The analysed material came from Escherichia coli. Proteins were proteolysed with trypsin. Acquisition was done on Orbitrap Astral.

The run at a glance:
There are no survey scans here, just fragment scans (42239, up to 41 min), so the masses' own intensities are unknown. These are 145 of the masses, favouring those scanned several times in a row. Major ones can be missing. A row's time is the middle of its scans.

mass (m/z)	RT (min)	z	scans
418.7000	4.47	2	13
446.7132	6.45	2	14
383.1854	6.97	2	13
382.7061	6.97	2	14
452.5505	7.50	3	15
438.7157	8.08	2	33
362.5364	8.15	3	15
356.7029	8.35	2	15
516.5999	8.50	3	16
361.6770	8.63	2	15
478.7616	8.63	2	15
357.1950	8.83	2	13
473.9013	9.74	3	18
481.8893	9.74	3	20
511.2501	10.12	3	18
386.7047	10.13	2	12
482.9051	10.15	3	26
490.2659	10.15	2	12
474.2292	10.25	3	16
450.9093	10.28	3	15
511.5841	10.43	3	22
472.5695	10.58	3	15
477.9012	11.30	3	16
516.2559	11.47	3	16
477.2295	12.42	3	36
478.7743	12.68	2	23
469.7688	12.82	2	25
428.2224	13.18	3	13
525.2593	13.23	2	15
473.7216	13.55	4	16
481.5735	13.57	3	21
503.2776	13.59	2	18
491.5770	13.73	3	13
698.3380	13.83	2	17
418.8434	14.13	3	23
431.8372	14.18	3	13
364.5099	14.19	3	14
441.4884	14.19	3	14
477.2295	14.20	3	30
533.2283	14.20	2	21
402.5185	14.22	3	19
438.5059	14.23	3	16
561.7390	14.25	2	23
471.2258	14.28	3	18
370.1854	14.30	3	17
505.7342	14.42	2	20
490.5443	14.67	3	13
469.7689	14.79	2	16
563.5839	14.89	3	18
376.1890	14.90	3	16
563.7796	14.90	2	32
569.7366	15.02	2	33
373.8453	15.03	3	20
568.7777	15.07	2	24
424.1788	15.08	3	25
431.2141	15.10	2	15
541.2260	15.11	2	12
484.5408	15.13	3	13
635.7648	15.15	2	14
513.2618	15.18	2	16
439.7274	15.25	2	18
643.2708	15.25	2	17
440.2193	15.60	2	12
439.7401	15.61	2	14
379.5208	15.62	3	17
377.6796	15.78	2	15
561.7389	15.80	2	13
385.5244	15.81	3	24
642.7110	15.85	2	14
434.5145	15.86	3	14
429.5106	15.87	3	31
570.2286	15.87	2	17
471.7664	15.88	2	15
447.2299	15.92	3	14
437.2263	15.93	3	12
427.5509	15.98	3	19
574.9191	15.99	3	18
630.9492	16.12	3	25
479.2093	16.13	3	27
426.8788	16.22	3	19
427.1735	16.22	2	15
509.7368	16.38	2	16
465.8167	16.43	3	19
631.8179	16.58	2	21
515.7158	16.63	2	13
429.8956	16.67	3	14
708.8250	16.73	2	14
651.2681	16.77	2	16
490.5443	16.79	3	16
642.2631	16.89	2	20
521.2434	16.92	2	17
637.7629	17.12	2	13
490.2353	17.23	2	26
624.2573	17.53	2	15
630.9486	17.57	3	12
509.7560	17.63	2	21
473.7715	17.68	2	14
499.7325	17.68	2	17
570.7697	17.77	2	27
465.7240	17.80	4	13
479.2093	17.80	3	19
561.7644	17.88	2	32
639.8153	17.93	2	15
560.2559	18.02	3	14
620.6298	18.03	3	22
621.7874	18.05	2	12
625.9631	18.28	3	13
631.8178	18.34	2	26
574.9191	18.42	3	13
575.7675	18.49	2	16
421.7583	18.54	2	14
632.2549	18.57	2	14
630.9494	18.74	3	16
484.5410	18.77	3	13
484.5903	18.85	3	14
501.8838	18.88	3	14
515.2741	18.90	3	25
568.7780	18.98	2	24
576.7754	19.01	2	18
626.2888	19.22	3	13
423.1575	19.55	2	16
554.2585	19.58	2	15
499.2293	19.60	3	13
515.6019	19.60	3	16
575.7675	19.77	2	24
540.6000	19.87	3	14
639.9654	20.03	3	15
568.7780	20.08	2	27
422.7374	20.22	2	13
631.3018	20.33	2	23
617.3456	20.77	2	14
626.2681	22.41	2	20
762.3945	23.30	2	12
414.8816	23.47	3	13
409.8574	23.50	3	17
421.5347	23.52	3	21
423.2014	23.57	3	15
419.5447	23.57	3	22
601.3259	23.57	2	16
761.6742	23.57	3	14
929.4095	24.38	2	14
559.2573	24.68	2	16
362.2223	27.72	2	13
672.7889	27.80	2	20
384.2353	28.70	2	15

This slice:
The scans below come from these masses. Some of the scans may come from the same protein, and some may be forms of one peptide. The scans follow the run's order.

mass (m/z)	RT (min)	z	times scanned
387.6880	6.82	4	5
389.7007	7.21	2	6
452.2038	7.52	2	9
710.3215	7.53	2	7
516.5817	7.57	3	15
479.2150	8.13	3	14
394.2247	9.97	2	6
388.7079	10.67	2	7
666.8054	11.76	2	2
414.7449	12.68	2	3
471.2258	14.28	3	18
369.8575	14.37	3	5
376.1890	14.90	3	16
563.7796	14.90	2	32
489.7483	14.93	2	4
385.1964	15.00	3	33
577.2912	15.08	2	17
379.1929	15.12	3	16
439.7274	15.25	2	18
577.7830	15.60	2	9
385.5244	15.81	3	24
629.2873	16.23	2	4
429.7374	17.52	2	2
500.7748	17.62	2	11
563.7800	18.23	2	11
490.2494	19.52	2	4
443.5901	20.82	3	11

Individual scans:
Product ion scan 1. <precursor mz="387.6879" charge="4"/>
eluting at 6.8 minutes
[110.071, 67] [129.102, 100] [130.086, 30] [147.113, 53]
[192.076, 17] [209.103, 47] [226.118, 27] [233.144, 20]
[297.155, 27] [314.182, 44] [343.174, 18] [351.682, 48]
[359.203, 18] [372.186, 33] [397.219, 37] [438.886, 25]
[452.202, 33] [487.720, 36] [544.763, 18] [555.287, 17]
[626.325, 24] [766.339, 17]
Ion assignments: 147.113 y1; 766.339 y6; 452.202 y7^2; 487.720 y8^2; 314.182 b3; 129.102 y1-H2O; 130.086 y1-NH3; 372.186 y3-NH3; 297.155 b3-NH3; 397.219 b4-CH4SO; 209.103 int AH; 110.071 imm. H
Candidates:
  KANM[Oxidation]LAHM[Oxidation]ETQNK - 0.90

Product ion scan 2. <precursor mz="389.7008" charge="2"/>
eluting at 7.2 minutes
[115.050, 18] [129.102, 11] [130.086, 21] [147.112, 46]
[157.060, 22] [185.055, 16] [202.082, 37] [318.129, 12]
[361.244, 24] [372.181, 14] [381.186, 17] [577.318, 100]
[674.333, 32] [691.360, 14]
Ion assignments: 147.112 y1; 361.244 y3; 577.318 y5; 691.360 y6; 202.082 b2; 129.102 y1-H2O; 130.086 y1-NH3; 674.333 y6-NH3; 185.055 b2-NH3; 381.186 p-NH3^2; 318.129 int SET
Candidates:
  SNSETIK - 0.98

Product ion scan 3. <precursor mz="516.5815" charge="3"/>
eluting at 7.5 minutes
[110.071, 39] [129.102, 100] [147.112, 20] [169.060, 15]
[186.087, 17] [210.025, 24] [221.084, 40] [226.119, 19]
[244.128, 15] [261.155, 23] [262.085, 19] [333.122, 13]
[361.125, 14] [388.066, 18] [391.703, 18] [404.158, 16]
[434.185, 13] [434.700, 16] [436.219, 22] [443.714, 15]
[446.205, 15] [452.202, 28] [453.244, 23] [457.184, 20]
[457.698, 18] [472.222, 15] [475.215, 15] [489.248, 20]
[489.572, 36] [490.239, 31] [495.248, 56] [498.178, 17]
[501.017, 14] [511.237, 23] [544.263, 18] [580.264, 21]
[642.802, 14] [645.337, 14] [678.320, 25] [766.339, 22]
The same neutral mass as scan 1, in a different charge state. The peaks in common include scan 1's y1, y6 and y7^2.
Ion assignments: 147.112 y1; 261.155 y2; 766.339 y6; 452.202 y7^2; 544.263 y9^2; 645.337 b6; 391.703 b7^2; 580.264 b10^2; 129.102 y1-H2O; 244.128 y2-NH3; 495.248 p-CH4SO^3; 333.122 int ANM[Oxidation]; 446.205 int ANM[Oxidation]L; 110.071 imm. H
Candidates:
  KANM[Oxidation]LAHM[Oxidation]ETQNK - 0.99

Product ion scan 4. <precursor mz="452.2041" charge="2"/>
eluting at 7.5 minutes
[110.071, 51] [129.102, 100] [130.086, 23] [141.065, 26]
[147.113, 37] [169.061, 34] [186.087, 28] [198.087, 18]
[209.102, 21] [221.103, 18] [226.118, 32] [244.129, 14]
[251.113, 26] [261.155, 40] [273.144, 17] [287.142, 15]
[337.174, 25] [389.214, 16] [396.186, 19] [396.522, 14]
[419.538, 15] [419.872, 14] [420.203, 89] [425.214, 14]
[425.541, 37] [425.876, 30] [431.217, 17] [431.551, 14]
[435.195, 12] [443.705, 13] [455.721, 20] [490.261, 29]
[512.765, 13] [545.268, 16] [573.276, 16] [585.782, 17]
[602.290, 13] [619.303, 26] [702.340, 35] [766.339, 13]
Relative to scan 3, the neutral mass is about 644.33 Da lighter. Shared peaks include that scan's y1, y2 and y6.
Ion assignments: 147.113 y1; 261.155 y2; 389.214 y3; 490.261 y4; 619.303 y5; 766.339 y6; 129.102 y1-H2O; 130.086 y1-NH3; 244.129 y2-NH3; 702.340 y6-CH4SO; 221.103 b2-CH4SO; 420.203 p-CH4SO^2; 110.071 imm. H
Candidates:
  HM[Oxidation]ETQNK - 0.99

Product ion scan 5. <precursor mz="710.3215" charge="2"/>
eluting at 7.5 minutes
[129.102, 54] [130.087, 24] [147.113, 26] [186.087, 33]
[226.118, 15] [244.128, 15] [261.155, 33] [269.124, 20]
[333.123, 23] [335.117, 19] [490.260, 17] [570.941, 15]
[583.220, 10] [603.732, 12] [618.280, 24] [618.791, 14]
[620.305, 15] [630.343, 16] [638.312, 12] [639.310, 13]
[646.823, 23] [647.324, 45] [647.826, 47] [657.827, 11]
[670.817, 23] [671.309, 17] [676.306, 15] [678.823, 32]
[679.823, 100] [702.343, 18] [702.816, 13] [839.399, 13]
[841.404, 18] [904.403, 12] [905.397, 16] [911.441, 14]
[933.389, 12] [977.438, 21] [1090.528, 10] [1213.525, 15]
Against scan 4, the neutral mass is about 516.23 Da heavier. The peaks in common include that scan's y1, y2 and y4.
Ion assignments: 147.113 y1; 261.155 y2; 490.260 y4; 186.087 b2; 333.123 b3; 129.102 y1-H2O; 130.087 y1-NH3; 244.128 y2-NH3; 702.343 y6-CH4SO; 839.399 y7-CH4SO; 269.124 b3-CH4SO
Candidates:
  ANM[Oxidation]LAHM[Oxidation]ETQNK - 0.90

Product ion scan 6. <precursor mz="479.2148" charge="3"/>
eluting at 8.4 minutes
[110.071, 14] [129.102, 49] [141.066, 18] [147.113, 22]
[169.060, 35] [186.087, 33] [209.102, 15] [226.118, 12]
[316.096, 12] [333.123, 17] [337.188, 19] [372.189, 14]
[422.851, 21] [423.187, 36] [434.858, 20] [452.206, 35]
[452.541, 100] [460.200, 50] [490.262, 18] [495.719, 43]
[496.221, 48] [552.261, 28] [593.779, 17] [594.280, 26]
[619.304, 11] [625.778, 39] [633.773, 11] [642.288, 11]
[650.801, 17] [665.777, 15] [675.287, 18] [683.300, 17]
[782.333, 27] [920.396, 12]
Relative to scan 5, the neutral mass is about 15.99 Da heavier. Shared peaks include scan 5's b2, b3, y1 and y4.
Ion assignments: 147.113 y1; 490.262 y4; 619.304 y5; 782.333 y6; 460.200 y7^2; 495.719 y8^2; 552.261 y9^2; 625.778 y10^2; 186.087 b2; 333.123 b3; 129.102 y1-H2O; 372.189 y3-NH3; 593.779 y10-CH4SO^2; 169.060 b2-NH3; 316.096 b3-NH3; 209.102 int AH; 110.071 imm. H; 496.221 y8^2 13C
Candidates:
  ANM[Oxidation]LAHM[Dioxidation]ETQNK - 0.90

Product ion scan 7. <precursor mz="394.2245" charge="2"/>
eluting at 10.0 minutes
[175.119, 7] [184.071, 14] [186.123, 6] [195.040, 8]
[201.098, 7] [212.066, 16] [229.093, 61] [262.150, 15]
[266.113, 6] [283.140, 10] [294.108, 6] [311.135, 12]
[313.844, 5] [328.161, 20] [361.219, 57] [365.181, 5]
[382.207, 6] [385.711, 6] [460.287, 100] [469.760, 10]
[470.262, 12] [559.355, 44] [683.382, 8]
Ion assignments: 175.119 y1; 262.150 y2; 361.219 y3; 460.287 y4; 559.355 y5; 229.093 b2; 328.161 b3; 212.066 b2-NH3; 311.135 b3-NH3; 201.098 a2; 385.711 p-NH3^2
Candidates:
  NNVVVSR - 0.99

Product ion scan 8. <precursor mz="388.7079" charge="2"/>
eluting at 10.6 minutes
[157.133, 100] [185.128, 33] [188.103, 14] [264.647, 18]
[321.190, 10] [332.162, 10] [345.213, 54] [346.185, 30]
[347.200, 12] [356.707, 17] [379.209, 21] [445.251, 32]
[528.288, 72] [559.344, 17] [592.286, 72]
Ion assignments: 346.185 y3; 445.251 y4; 592.286 y5; 185.128 b2; 332.162 b3; 528.288 y5-CH4SO; 157.133 a2; 356.707 p-CH4SO^2
Candidates:
  AIM[Oxidation]VNGR - 0.98

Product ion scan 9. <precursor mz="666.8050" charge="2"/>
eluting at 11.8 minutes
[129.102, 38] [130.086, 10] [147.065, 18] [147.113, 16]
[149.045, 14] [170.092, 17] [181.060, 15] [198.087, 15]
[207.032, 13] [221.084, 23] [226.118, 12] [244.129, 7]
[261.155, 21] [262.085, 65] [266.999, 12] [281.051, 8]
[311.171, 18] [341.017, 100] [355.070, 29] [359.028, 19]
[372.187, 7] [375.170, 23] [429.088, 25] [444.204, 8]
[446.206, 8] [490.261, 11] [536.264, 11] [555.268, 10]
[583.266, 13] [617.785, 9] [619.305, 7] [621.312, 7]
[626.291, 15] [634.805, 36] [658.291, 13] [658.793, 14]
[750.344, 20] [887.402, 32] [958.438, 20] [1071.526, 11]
Against scan 5, the neutral mass is about 87.03 Da lighter. Shared peaks include scan 5's y1, y2 and y4.
Ion assignments: 147.113 y1; 261.155 y2; 490.261 y4; 619.305 y5; 750.344 y6; 887.402 y7; 444.204 y7^2; 958.438 y8; 1071.526 y9; 536.264 y9^2; 262.085 b2; 375.170 b3; 446.206 b4; 583.266 b5; 129.102 y1-H2O; 130.086 y1-NH3; 244.129 y2-NH3; 372.187 y3-NH3; 198.087 b2-CH4SO; 311.171 b3-CH4SO; 555.268 a5; 634.805 p-CH4SO^2; 658.291 p-NH3^2; 658.793 p-NH3^2 13C
Candidates:
  NM[Oxidation]LAHMETQNK - 0.99

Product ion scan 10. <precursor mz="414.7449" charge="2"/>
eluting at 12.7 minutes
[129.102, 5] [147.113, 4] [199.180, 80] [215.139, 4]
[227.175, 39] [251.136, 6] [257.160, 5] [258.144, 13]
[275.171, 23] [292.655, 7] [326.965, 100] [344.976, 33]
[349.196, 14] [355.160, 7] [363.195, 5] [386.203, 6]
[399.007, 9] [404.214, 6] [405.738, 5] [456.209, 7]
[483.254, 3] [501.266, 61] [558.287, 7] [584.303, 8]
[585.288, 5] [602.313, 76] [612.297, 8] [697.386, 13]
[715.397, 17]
Ion assignments: 147.113 y1; 275.171 y2; 404.214 y3; 501.266 y4; 251.136 y4^2; 602.313 y5; 715.397 y6; 227.175 b2; 129.102 y1-H2O; 257.160 y2-H2O; 258.144 y2-NH3; 386.203 y3-H2O; 483.254 y4-H2O; 584.303 y5-H2O; 585.288 y5-NH3; 292.655 y5-H2O^2; 697.386 y6-H2O; 349.196 y6-H2O^2; 199.180 a2; 405.738 p-H2O^2; 215.139 int LT; 355.160 int PEQ; 456.209 int TPEQ
Candidates:
  ILTPEQK - 0.99

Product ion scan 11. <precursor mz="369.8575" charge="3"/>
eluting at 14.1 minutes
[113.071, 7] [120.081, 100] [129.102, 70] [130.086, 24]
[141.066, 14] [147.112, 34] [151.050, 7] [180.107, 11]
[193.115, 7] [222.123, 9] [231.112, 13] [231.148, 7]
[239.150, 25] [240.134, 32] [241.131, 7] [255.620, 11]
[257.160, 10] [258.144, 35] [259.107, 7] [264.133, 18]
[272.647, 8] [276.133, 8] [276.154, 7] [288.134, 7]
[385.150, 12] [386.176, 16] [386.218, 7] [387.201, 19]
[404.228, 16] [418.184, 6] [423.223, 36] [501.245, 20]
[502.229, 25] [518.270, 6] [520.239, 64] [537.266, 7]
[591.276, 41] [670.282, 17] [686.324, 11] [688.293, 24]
Ion assignments: -
Candidates: no peptide assigned

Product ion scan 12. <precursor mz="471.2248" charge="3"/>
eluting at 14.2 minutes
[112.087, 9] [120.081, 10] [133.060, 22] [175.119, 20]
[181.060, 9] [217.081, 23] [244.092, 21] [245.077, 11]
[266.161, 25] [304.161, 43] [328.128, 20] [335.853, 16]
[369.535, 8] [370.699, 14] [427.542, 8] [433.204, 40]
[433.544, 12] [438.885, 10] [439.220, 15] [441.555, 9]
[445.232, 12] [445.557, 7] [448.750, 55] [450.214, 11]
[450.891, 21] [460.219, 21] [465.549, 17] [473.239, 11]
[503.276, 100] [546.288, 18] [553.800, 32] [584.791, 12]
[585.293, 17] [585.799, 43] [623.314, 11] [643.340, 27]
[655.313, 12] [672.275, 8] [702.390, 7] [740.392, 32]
Ion assignments: -
Candidates: no peptide assigned

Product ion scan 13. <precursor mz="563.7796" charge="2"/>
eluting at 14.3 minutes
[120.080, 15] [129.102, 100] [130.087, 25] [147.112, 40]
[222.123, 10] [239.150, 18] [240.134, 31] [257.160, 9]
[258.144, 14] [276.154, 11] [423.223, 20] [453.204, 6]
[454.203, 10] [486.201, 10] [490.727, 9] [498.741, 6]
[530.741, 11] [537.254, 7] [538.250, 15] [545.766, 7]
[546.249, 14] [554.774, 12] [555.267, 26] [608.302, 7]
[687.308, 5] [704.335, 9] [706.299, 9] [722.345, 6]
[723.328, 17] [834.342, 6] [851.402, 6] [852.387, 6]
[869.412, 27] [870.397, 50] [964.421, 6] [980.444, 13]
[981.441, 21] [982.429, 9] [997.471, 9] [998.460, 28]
Ion assignments: 147.112 y1; 276.154 y2; 423.223 y3; 538.250 y4; 723.328 y6; 870.397 y7; 998.460 y8; 257.160 b2; 704.335 b6; 851.402 b7; 980.444 b8; 490.727 b8^2; 129.102 y1-H2O; 130.087 y1-NH3; 258.144 y2-H2O; 706.299 y6-NH3; 852.387 y7-H2O; 239.150 b2-H2O; 240.134 b2-NH3; 687.308 b6-NH3; 554.774 p-H2O^2; 555.267 p-NH3^2; 120.080 imm. F
Candidates:
  KQFNAN[Deamidated]FEK - 0.65
  KQFN[Deamidated]ANFEK - 0.30

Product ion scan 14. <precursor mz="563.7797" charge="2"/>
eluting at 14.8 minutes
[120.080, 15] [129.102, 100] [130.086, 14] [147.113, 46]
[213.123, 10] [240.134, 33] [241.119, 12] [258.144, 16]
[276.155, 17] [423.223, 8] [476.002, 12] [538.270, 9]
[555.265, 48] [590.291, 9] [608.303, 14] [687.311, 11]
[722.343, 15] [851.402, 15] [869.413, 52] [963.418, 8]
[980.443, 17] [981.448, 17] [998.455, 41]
Ion assignments: 147.113 y1; 276.155 y2; 423.223 y3; 608.303 y5; 722.343 y6; 869.413 y7; 998.455 y8; 258.144 b2; 590.291 b5; 851.402 b7; 980.443 b8; 129.102 y1-H2O; 130.086 y1-NH3; 240.134 b2-H2O; 241.119 b2-NH3; 687.311 b6-NH3; 963.418 b8-NH3; 555.265 p-NH3^2; 120.080 imm. F; 981.448 b8 13C
Candidates:
  KQ[Deamidated]FNANFEK - 0.99

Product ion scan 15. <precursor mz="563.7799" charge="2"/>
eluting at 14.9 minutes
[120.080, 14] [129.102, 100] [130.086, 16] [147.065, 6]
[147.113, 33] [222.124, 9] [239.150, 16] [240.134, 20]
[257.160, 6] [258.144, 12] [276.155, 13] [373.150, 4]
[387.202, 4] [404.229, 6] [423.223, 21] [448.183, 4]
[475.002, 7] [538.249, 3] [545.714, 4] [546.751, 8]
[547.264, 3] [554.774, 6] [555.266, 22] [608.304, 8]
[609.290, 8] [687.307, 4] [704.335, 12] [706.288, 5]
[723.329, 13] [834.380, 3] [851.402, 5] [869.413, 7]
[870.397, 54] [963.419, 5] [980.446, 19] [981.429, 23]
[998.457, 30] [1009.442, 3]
Same precursor as scan 14 and at about the same time. A modification may sit on another residue here, which would move the fragments between the two sites. Shared peaks include that scan's b7, b8, y1, y2, y3 and y8.
Ion assignments: 147.113 y1; 276.155 y2; 423.223 y3; 538.249 y4; 609.290 y5; 723.329 y6; 870.397 y7; 998.457 y8; 257.160 b2; 404.229 b3; 704.335 b6; 851.402 b7; 980.446 b8; 129.102 y1-H2O; 130.086 y1-NH3; 258.144 y2-H2O; 981.429 y8-NH3; 239.150 b2-H2O; 240.134 b2-NH3; 387.202 b3-NH3; 687.307 b6-NH3; 834.380 b7-NH3; 963.419 b8-NH3; 554.774 p-H2O^2; 555.266 p-NH3^2; 448.183 int FNAN[Deamidated]; 120.080 imm. F
Candidates:
  KQFNAN[Deamidated]FEK - 0.95

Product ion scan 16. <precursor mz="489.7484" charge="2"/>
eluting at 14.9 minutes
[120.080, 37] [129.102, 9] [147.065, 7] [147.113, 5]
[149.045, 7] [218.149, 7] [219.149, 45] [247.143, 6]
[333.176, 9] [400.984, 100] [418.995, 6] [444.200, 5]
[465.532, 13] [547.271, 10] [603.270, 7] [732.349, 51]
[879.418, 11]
Ion assignments: 147.113 y1; 218.149 y2; 333.176 y3; 547.271 y5; 732.349 y7; 879.418 y8; 247.143 b2; 129.102 y1-H2O; 219.149 a2; 120.080 imm. F
Candidates:
  VFGQVDDAK - 0.99

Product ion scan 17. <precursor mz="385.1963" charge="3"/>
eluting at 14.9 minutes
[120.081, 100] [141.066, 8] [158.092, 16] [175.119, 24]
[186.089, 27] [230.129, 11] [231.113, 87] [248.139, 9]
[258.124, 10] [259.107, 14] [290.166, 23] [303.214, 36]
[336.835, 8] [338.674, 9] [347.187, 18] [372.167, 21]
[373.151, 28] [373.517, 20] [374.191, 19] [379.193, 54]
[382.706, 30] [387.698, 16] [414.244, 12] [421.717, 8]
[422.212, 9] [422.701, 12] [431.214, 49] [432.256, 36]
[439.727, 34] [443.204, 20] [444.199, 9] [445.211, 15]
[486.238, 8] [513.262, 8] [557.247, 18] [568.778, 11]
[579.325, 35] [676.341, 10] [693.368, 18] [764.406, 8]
Ion assignments: 175.119 y1; 303.214 y2; 432.256 y3; 579.325 y4; 290.166 y4^2; 693.368 y5; 347.187 y5^2; 764.406 y6; 382.706 y6^2; 439.727 y7^2; 513.262 y8^2; 158.092 y1-NH3; 414.244 y3-H2O; 676.341 y5-NH3; 338.674 y5-NH3^2; 374.191 y6-NH3^2; 431.214 y7-NH3^2; 258.124 b2-H2O; 259.107 b2-NH3; 372.167 b3-H2O; 373.151 b3-NH3; 443.204 b4-H2O; 557.247 b5-H2O; 248.139 a2; 379.193 p-H2O^3; 186.089 int NA; 120.081 imm. F
Candidates:
  QFNANFEKR - 0.99

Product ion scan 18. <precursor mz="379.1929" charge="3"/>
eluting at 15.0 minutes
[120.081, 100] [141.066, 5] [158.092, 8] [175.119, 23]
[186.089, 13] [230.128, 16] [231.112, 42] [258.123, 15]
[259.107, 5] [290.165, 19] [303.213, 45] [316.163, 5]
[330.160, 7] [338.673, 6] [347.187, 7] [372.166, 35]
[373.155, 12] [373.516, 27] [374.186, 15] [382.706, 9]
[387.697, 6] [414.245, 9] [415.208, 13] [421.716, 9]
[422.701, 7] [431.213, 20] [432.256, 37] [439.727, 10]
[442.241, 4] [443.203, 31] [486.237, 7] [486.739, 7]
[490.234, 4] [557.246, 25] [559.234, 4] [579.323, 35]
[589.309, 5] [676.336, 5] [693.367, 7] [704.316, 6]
Ion assignments: -
Candidates: unknown

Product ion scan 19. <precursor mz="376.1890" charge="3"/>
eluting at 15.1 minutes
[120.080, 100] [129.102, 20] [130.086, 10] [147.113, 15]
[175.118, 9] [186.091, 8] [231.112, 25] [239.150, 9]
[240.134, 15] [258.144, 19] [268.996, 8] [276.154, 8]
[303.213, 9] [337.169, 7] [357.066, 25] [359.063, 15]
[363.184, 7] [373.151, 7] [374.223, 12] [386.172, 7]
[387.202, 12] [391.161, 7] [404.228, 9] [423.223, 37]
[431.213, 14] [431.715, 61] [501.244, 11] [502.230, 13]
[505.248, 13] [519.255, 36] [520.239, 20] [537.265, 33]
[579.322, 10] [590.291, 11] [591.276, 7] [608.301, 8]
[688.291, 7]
Same neutral mass as scan 15, in a different charge state and at about the same time. A modification may sit on another residue here, which would move the fragments between the two sites. Shared peaks include that scan's b3, y1, y2 and y3.
Ion assignments: 147.113 y1; 276.154 y2; 423.223 y3; 537.265 y4; 608.301 y5; 404.228 b3; 519.255 b4; 590.291 b5; 129.102 y1-H2O; 130.086 y1-NH3; 258.144 y2-H2O; 520.239 y4-NH3; 591.276 y5-NH3; 239.150 b2-H2O; 240.134 b2-NH3; 120.080 b2-H2O^2; 387.202 b3-NH3; 501.244 b4-H2O; 502.230 b4-NH3; 391.161 int QFN[Deamidated]
Candidates:
  KQFN[Deamidated]ANFEK - 0.98

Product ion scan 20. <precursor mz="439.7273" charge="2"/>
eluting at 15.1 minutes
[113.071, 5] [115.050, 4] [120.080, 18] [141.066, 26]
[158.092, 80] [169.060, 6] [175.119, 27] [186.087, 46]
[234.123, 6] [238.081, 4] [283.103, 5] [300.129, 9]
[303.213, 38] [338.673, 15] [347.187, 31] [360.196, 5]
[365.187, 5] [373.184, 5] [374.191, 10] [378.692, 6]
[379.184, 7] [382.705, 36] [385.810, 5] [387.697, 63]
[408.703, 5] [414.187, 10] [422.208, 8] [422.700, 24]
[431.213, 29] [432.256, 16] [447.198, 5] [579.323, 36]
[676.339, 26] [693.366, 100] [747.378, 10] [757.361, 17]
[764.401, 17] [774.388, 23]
Relative to scan 17, this peptide measures about 275.13 Da lighter. The peaks in common include that scan's y1, y2, y3, y4, y5, y5^2, y6 and y6^2.
Ion assignments: 175.119 y1; 303.213 y2; 432.256 y3; 579.323 y4; 693.366 y5; 347.187 y5^2; 764.401 y6; 382.705 y6^2; 186.087 b2; 300.129 b3; 447.198 b4; 676.339 y5-NH3; 338.673 y5-NH3^2; 747.378 y6-NH3; 374.191 y6-NH3^2; 169.060 b2-NH3; 283.103 b3-NH3; 158.092 a2; 431.213 p-NH3^2; 120.080 imm. F
Candidates:
  NANFEKR - 0.99

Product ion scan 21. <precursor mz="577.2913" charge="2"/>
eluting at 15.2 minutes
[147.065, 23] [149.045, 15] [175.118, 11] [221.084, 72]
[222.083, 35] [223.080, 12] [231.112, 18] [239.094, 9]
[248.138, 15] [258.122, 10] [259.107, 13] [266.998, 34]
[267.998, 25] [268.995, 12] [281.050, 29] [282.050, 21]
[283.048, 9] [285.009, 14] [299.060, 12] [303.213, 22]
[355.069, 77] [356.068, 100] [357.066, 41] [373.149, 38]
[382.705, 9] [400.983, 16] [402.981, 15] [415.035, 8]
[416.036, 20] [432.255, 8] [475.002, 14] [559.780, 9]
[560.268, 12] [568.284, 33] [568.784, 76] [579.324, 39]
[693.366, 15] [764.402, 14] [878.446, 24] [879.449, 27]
Same neutral mass as scan 17, at another charge and at about the same time. The peaks in common include that scan's y1, y2, y3, y4, y5, y6 and y6^2.
Ion assignments: 175.118 y1; 303.213 y2; 432.255 y3; 579.324 y4; 693.366 y5; 764.402 y6; 382.705 y6^2; 878.446 y7; 258.122 b2-H2O; 259.107 b2-NH3; 373.149 b3-NH3; 248.138 a2; 568.284 p-H2O^2; 879.449 y7 13C
Candidates:
  QFNANFEKR - 0.99

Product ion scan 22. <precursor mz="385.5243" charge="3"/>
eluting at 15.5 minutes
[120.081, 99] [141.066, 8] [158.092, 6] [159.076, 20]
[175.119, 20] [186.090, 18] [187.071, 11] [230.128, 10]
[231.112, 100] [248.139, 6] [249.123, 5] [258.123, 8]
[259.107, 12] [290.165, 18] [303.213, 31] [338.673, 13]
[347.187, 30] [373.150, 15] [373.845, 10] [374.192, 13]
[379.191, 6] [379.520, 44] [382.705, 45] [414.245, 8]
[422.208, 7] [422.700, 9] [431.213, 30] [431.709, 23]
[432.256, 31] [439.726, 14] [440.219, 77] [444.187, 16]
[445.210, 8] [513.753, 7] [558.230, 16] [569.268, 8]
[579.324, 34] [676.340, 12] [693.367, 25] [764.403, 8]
Compared with scan 21, this peptide measures about 0.98 Da heavier. The peaks in common include scan 21's y1, y2, y3, y4, y5, y6 and y6^2.
Ion assignments: 175.119 y1; 303.213 y2; 432.256 y3; 579.324 y4; 290.165 y4^2; 693.367 y5; 347.187 y5^2; 764.403 y6; 382.705 y6^2; 440.219 y7^2; 513.753 y8^2; 158.092 y1-NH3; 414.245 y3-H2O; 676.340 y5-NH3; 338.673 y5-NH3^2; 374.192 y6-NH3^2; 431.213 y7-H2O^2; 431.709 y7-NH3^2; 258.123 b2-H2O; 259.107 b2-NH3; 373.150 b3-H2O; 444.187 b4-H2O; 558.230 b5-H2O; 248.139 a2; 379.520 p-H2O^3; 159.076 int N[Deamidated]A-CO; 187.071 int N[Deamidated]A; 120.081 imm. F
Candidates:
  QFN[Deamidated]ANFEKR - 0.95

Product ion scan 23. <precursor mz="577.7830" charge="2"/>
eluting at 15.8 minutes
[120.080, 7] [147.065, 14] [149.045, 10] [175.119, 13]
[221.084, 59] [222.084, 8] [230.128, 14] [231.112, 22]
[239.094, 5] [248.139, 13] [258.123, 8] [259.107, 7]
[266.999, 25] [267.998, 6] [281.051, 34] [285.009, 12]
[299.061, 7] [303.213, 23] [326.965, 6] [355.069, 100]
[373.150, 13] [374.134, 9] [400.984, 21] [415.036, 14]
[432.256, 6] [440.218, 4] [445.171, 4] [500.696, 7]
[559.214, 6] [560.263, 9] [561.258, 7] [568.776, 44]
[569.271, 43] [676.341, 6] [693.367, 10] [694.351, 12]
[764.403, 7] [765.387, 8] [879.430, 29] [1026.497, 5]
The same neutral mass as scan 22, in a different charge state and at about the same time. The peaks in common include scan 22's y1, y2, y3, y5, y6 and y7^2.
Ion assignments: 175.119 y1; 303.213 y2; 432.256 y3; 693.367 y5; 764.403 y6; 879.430 y7; 440.218 y7^2; 1026.497 y8; 676.341 y5-NH3; 258.123 b2-H2O; 259.107 b2-NH3; 373.150 b3-H2O; 374.134 b3-NH3; 445.171 b4-NH3; 559.214 b5-NH3; 248.139 a2; 568.776 p-H2O^2; 569.271 p-NH3^2; 120.080 imm. F
Candidates:
  QFN[Deamidated]ANFEKR - 0.98

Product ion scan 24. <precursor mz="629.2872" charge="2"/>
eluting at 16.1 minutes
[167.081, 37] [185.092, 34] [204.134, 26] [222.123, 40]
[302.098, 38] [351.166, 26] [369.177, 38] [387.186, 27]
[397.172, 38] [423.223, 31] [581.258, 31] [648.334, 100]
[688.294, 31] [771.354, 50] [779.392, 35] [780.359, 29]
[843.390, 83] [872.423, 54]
Ion assignments: 204.134 y2; 581.258 y5; 843.390 y7; 302.098 b3; 779.392 y7-CH4SO; 397.172 b4-H2O
Candidates:
  EDGIYVTM[Oxidation]EGK - 0.90

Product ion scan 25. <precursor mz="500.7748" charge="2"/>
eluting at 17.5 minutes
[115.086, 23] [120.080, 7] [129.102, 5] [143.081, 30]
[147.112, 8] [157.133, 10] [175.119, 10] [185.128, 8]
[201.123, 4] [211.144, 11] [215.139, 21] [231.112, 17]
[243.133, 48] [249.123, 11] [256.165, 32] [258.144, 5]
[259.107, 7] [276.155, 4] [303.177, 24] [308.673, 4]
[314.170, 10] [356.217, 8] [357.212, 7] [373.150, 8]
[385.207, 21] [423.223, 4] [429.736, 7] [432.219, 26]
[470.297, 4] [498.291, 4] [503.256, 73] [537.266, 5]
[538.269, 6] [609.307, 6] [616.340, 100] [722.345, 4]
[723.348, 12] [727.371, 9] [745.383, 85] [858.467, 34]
Ion assignments: 175.119 y1; 303.177 y2; 432.219 y3; 503.256 y4; 616.340 y5; 308.673 y5^2; 745.383 y6; 858.467 y7; 429.736 y7^2; 143.081 b2; 256.165 b3; 385.207 b4; 498.291 b5; 727.371 y6-H2O; 115.086 a2; 357.212 a4; 470.297 a5; 157.133 int AL-CO; 185.128 int AL; 215.139 int LE-CO; 243.133 int LE; 314.170 int ALE; 356.217 int LEL
Candidates:
  AALELAEQR - 0.99

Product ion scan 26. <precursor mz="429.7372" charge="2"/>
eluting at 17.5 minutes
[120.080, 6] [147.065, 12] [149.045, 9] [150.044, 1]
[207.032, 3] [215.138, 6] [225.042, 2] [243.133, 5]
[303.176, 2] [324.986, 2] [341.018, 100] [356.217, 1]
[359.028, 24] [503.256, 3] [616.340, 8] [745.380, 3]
Compared with scan 25, the neutral mass is about 142.08 Da lighter. The peaks in common include scan 25's y2, y4, y5 and y6. Shifted by that mass: that scan's b4 to 243.133 (b2 here), b5 to 356.217 (b3 here).
Ion assignments: 303.176 y2; 503.256 y4; 616.340 y5; 745.380 y6; 243.133 b2; 356.217 b3; 215.138 a2
Candidates:
  LELAEQR - 0.85

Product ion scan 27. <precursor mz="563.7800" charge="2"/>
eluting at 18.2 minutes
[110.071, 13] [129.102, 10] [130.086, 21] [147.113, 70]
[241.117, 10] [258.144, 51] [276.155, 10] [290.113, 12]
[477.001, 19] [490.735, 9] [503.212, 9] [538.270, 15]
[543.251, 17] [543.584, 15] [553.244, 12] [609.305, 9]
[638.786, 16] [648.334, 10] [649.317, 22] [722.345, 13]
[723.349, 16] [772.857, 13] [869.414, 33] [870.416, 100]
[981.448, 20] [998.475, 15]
The same precursor as scan 14, but 3 min later. Recurring here: that scan's b2, y1, y2, y6 and y7.
Ion assignments: 147.113 y1; 276.155 y2; 722.345 y6; 869.414 y7; 258.144 b2; 129.102 y1-H2O; 130.086 y1-NH3; 241.117 b2-NH3
Candidates:
  KQ[Deamidated]FNANFEK - 0.98

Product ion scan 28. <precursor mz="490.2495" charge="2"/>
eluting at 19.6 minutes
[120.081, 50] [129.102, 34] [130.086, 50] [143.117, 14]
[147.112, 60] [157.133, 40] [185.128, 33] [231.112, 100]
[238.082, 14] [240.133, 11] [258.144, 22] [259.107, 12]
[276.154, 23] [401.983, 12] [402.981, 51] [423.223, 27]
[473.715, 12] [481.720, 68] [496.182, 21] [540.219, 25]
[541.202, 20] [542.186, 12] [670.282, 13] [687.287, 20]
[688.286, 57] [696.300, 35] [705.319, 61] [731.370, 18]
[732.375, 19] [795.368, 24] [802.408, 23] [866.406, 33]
Ion assignments: 147.112 y1; 276.154 y2; 696.300 y5; 795.368 y6; 866.406 y7; 185.128 b2; 129.102 y1-H2O; 130.086 y1-NH3; 258.144 y2-H2O; 731.370 y6-CH4SO; 802.408 y7-CH4SO; 157.133 a2
Candidates:
  IAVM[Oxidation]WSEK - 0.98

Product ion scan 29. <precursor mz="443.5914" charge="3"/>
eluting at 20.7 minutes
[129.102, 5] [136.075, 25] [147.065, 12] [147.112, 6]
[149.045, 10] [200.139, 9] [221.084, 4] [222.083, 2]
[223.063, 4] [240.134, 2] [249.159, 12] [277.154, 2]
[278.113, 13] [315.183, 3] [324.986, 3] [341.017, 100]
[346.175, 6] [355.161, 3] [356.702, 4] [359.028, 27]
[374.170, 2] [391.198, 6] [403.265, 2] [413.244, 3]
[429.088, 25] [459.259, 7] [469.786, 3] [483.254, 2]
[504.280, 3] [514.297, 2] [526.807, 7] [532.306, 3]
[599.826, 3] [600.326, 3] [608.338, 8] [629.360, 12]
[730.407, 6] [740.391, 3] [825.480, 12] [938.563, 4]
Ion assignments: 147.112 y1; 403.265 y3; 532.306 y4; 629.360 y5; 315.183 y5^2; 356.702 y6^2; 825.480 y7; 413.244 y7^2; 938.563 y8; 469.786 y8^2; 526.807 y9^2; 608.338 y10^2; 277.154 b2; 391.198 b3; 504.280 b4; 129.102 y1-H2O; 514.297 y4-H2O; 599.826 y10-NH3^2; 374.170 b3-NH3; 249.159 a2; 355.161 int PEQ; 483.254 int PEQK; 136.075 imm. Y; 600.326 y10-NH3^2 13C
Candidates:
  IYNILT[Dehydrated]PEQKK - 0.75

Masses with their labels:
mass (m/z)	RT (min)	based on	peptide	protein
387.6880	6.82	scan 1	KANM[Oxidation]LAHM[Oxidation]ETQNK	spy
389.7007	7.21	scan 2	SNSETIK	rplX
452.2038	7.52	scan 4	HM[Oxidation]ETQNK	spy
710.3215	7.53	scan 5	ANM[Oxidation]LAHM[Oxidation]ETQNK	spy
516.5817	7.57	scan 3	KANM[Oxidation]LAHM[Oxidation]ETQNK	spy
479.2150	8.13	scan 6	ANM[Oxidation]LAHM[Dioxidation]ETQNK	spy
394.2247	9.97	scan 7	NNVVVSR	rpsA
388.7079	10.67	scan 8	AIM[Oxidation]VNGR	rpsD
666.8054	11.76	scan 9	NM[Oxidation]LAHMETQNK	spy
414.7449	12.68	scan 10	ILTPEQK	spy
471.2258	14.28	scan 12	no label	-
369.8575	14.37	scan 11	no label	-
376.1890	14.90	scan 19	KQFN[Deamidated]ANFEK	spy
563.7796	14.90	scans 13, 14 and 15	KQ[Deamidated]FNANFEK	spy
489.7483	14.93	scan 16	VFGQVDDAK	rluB
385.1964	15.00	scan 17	QFNANFEKR	spy
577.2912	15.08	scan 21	QFNANFEKR	spy
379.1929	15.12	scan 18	no label	-
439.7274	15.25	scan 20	NANFEKR	spy
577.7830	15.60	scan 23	QFN[Deamidated]ANFEKR	spy
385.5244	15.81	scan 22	QFN[Deamidated]ANFEKR	spy
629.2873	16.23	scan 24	EDGIYVTM[Oxidation]EGK	lpdA
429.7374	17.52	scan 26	LELAEQR	rpsD (or a close relative)
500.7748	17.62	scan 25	AALELAEQR	rpsD
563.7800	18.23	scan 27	KQ[Deamidated]FNANFEK	spy
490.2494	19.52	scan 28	IAVM[Oxidation]WSEK	ivy
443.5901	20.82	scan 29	IYNILT[Dehydrated]PEQKK (uncertain)	spy, if the peptide is right

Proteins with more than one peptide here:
- Scans 1, 3, 4, 5, 6, 9, 10, 13, 14, 15, 17, 19, 20, 21, 22, 23 and 27: 8 peptides of Periplasmic chaperone Spy (spy, P77754). These scans cover residues 113-125 and 129-145 of its 161 residues. Scan 29 may belong here too.
- Scans 8, 25 and 26: 3 peptides of Small ribosomal subunit protein uS4 (rpsD, P0A7W0). These scans cover residues 122-128 and 157-165 of its 206 residues. 1 of the peptides could also come from a close relative.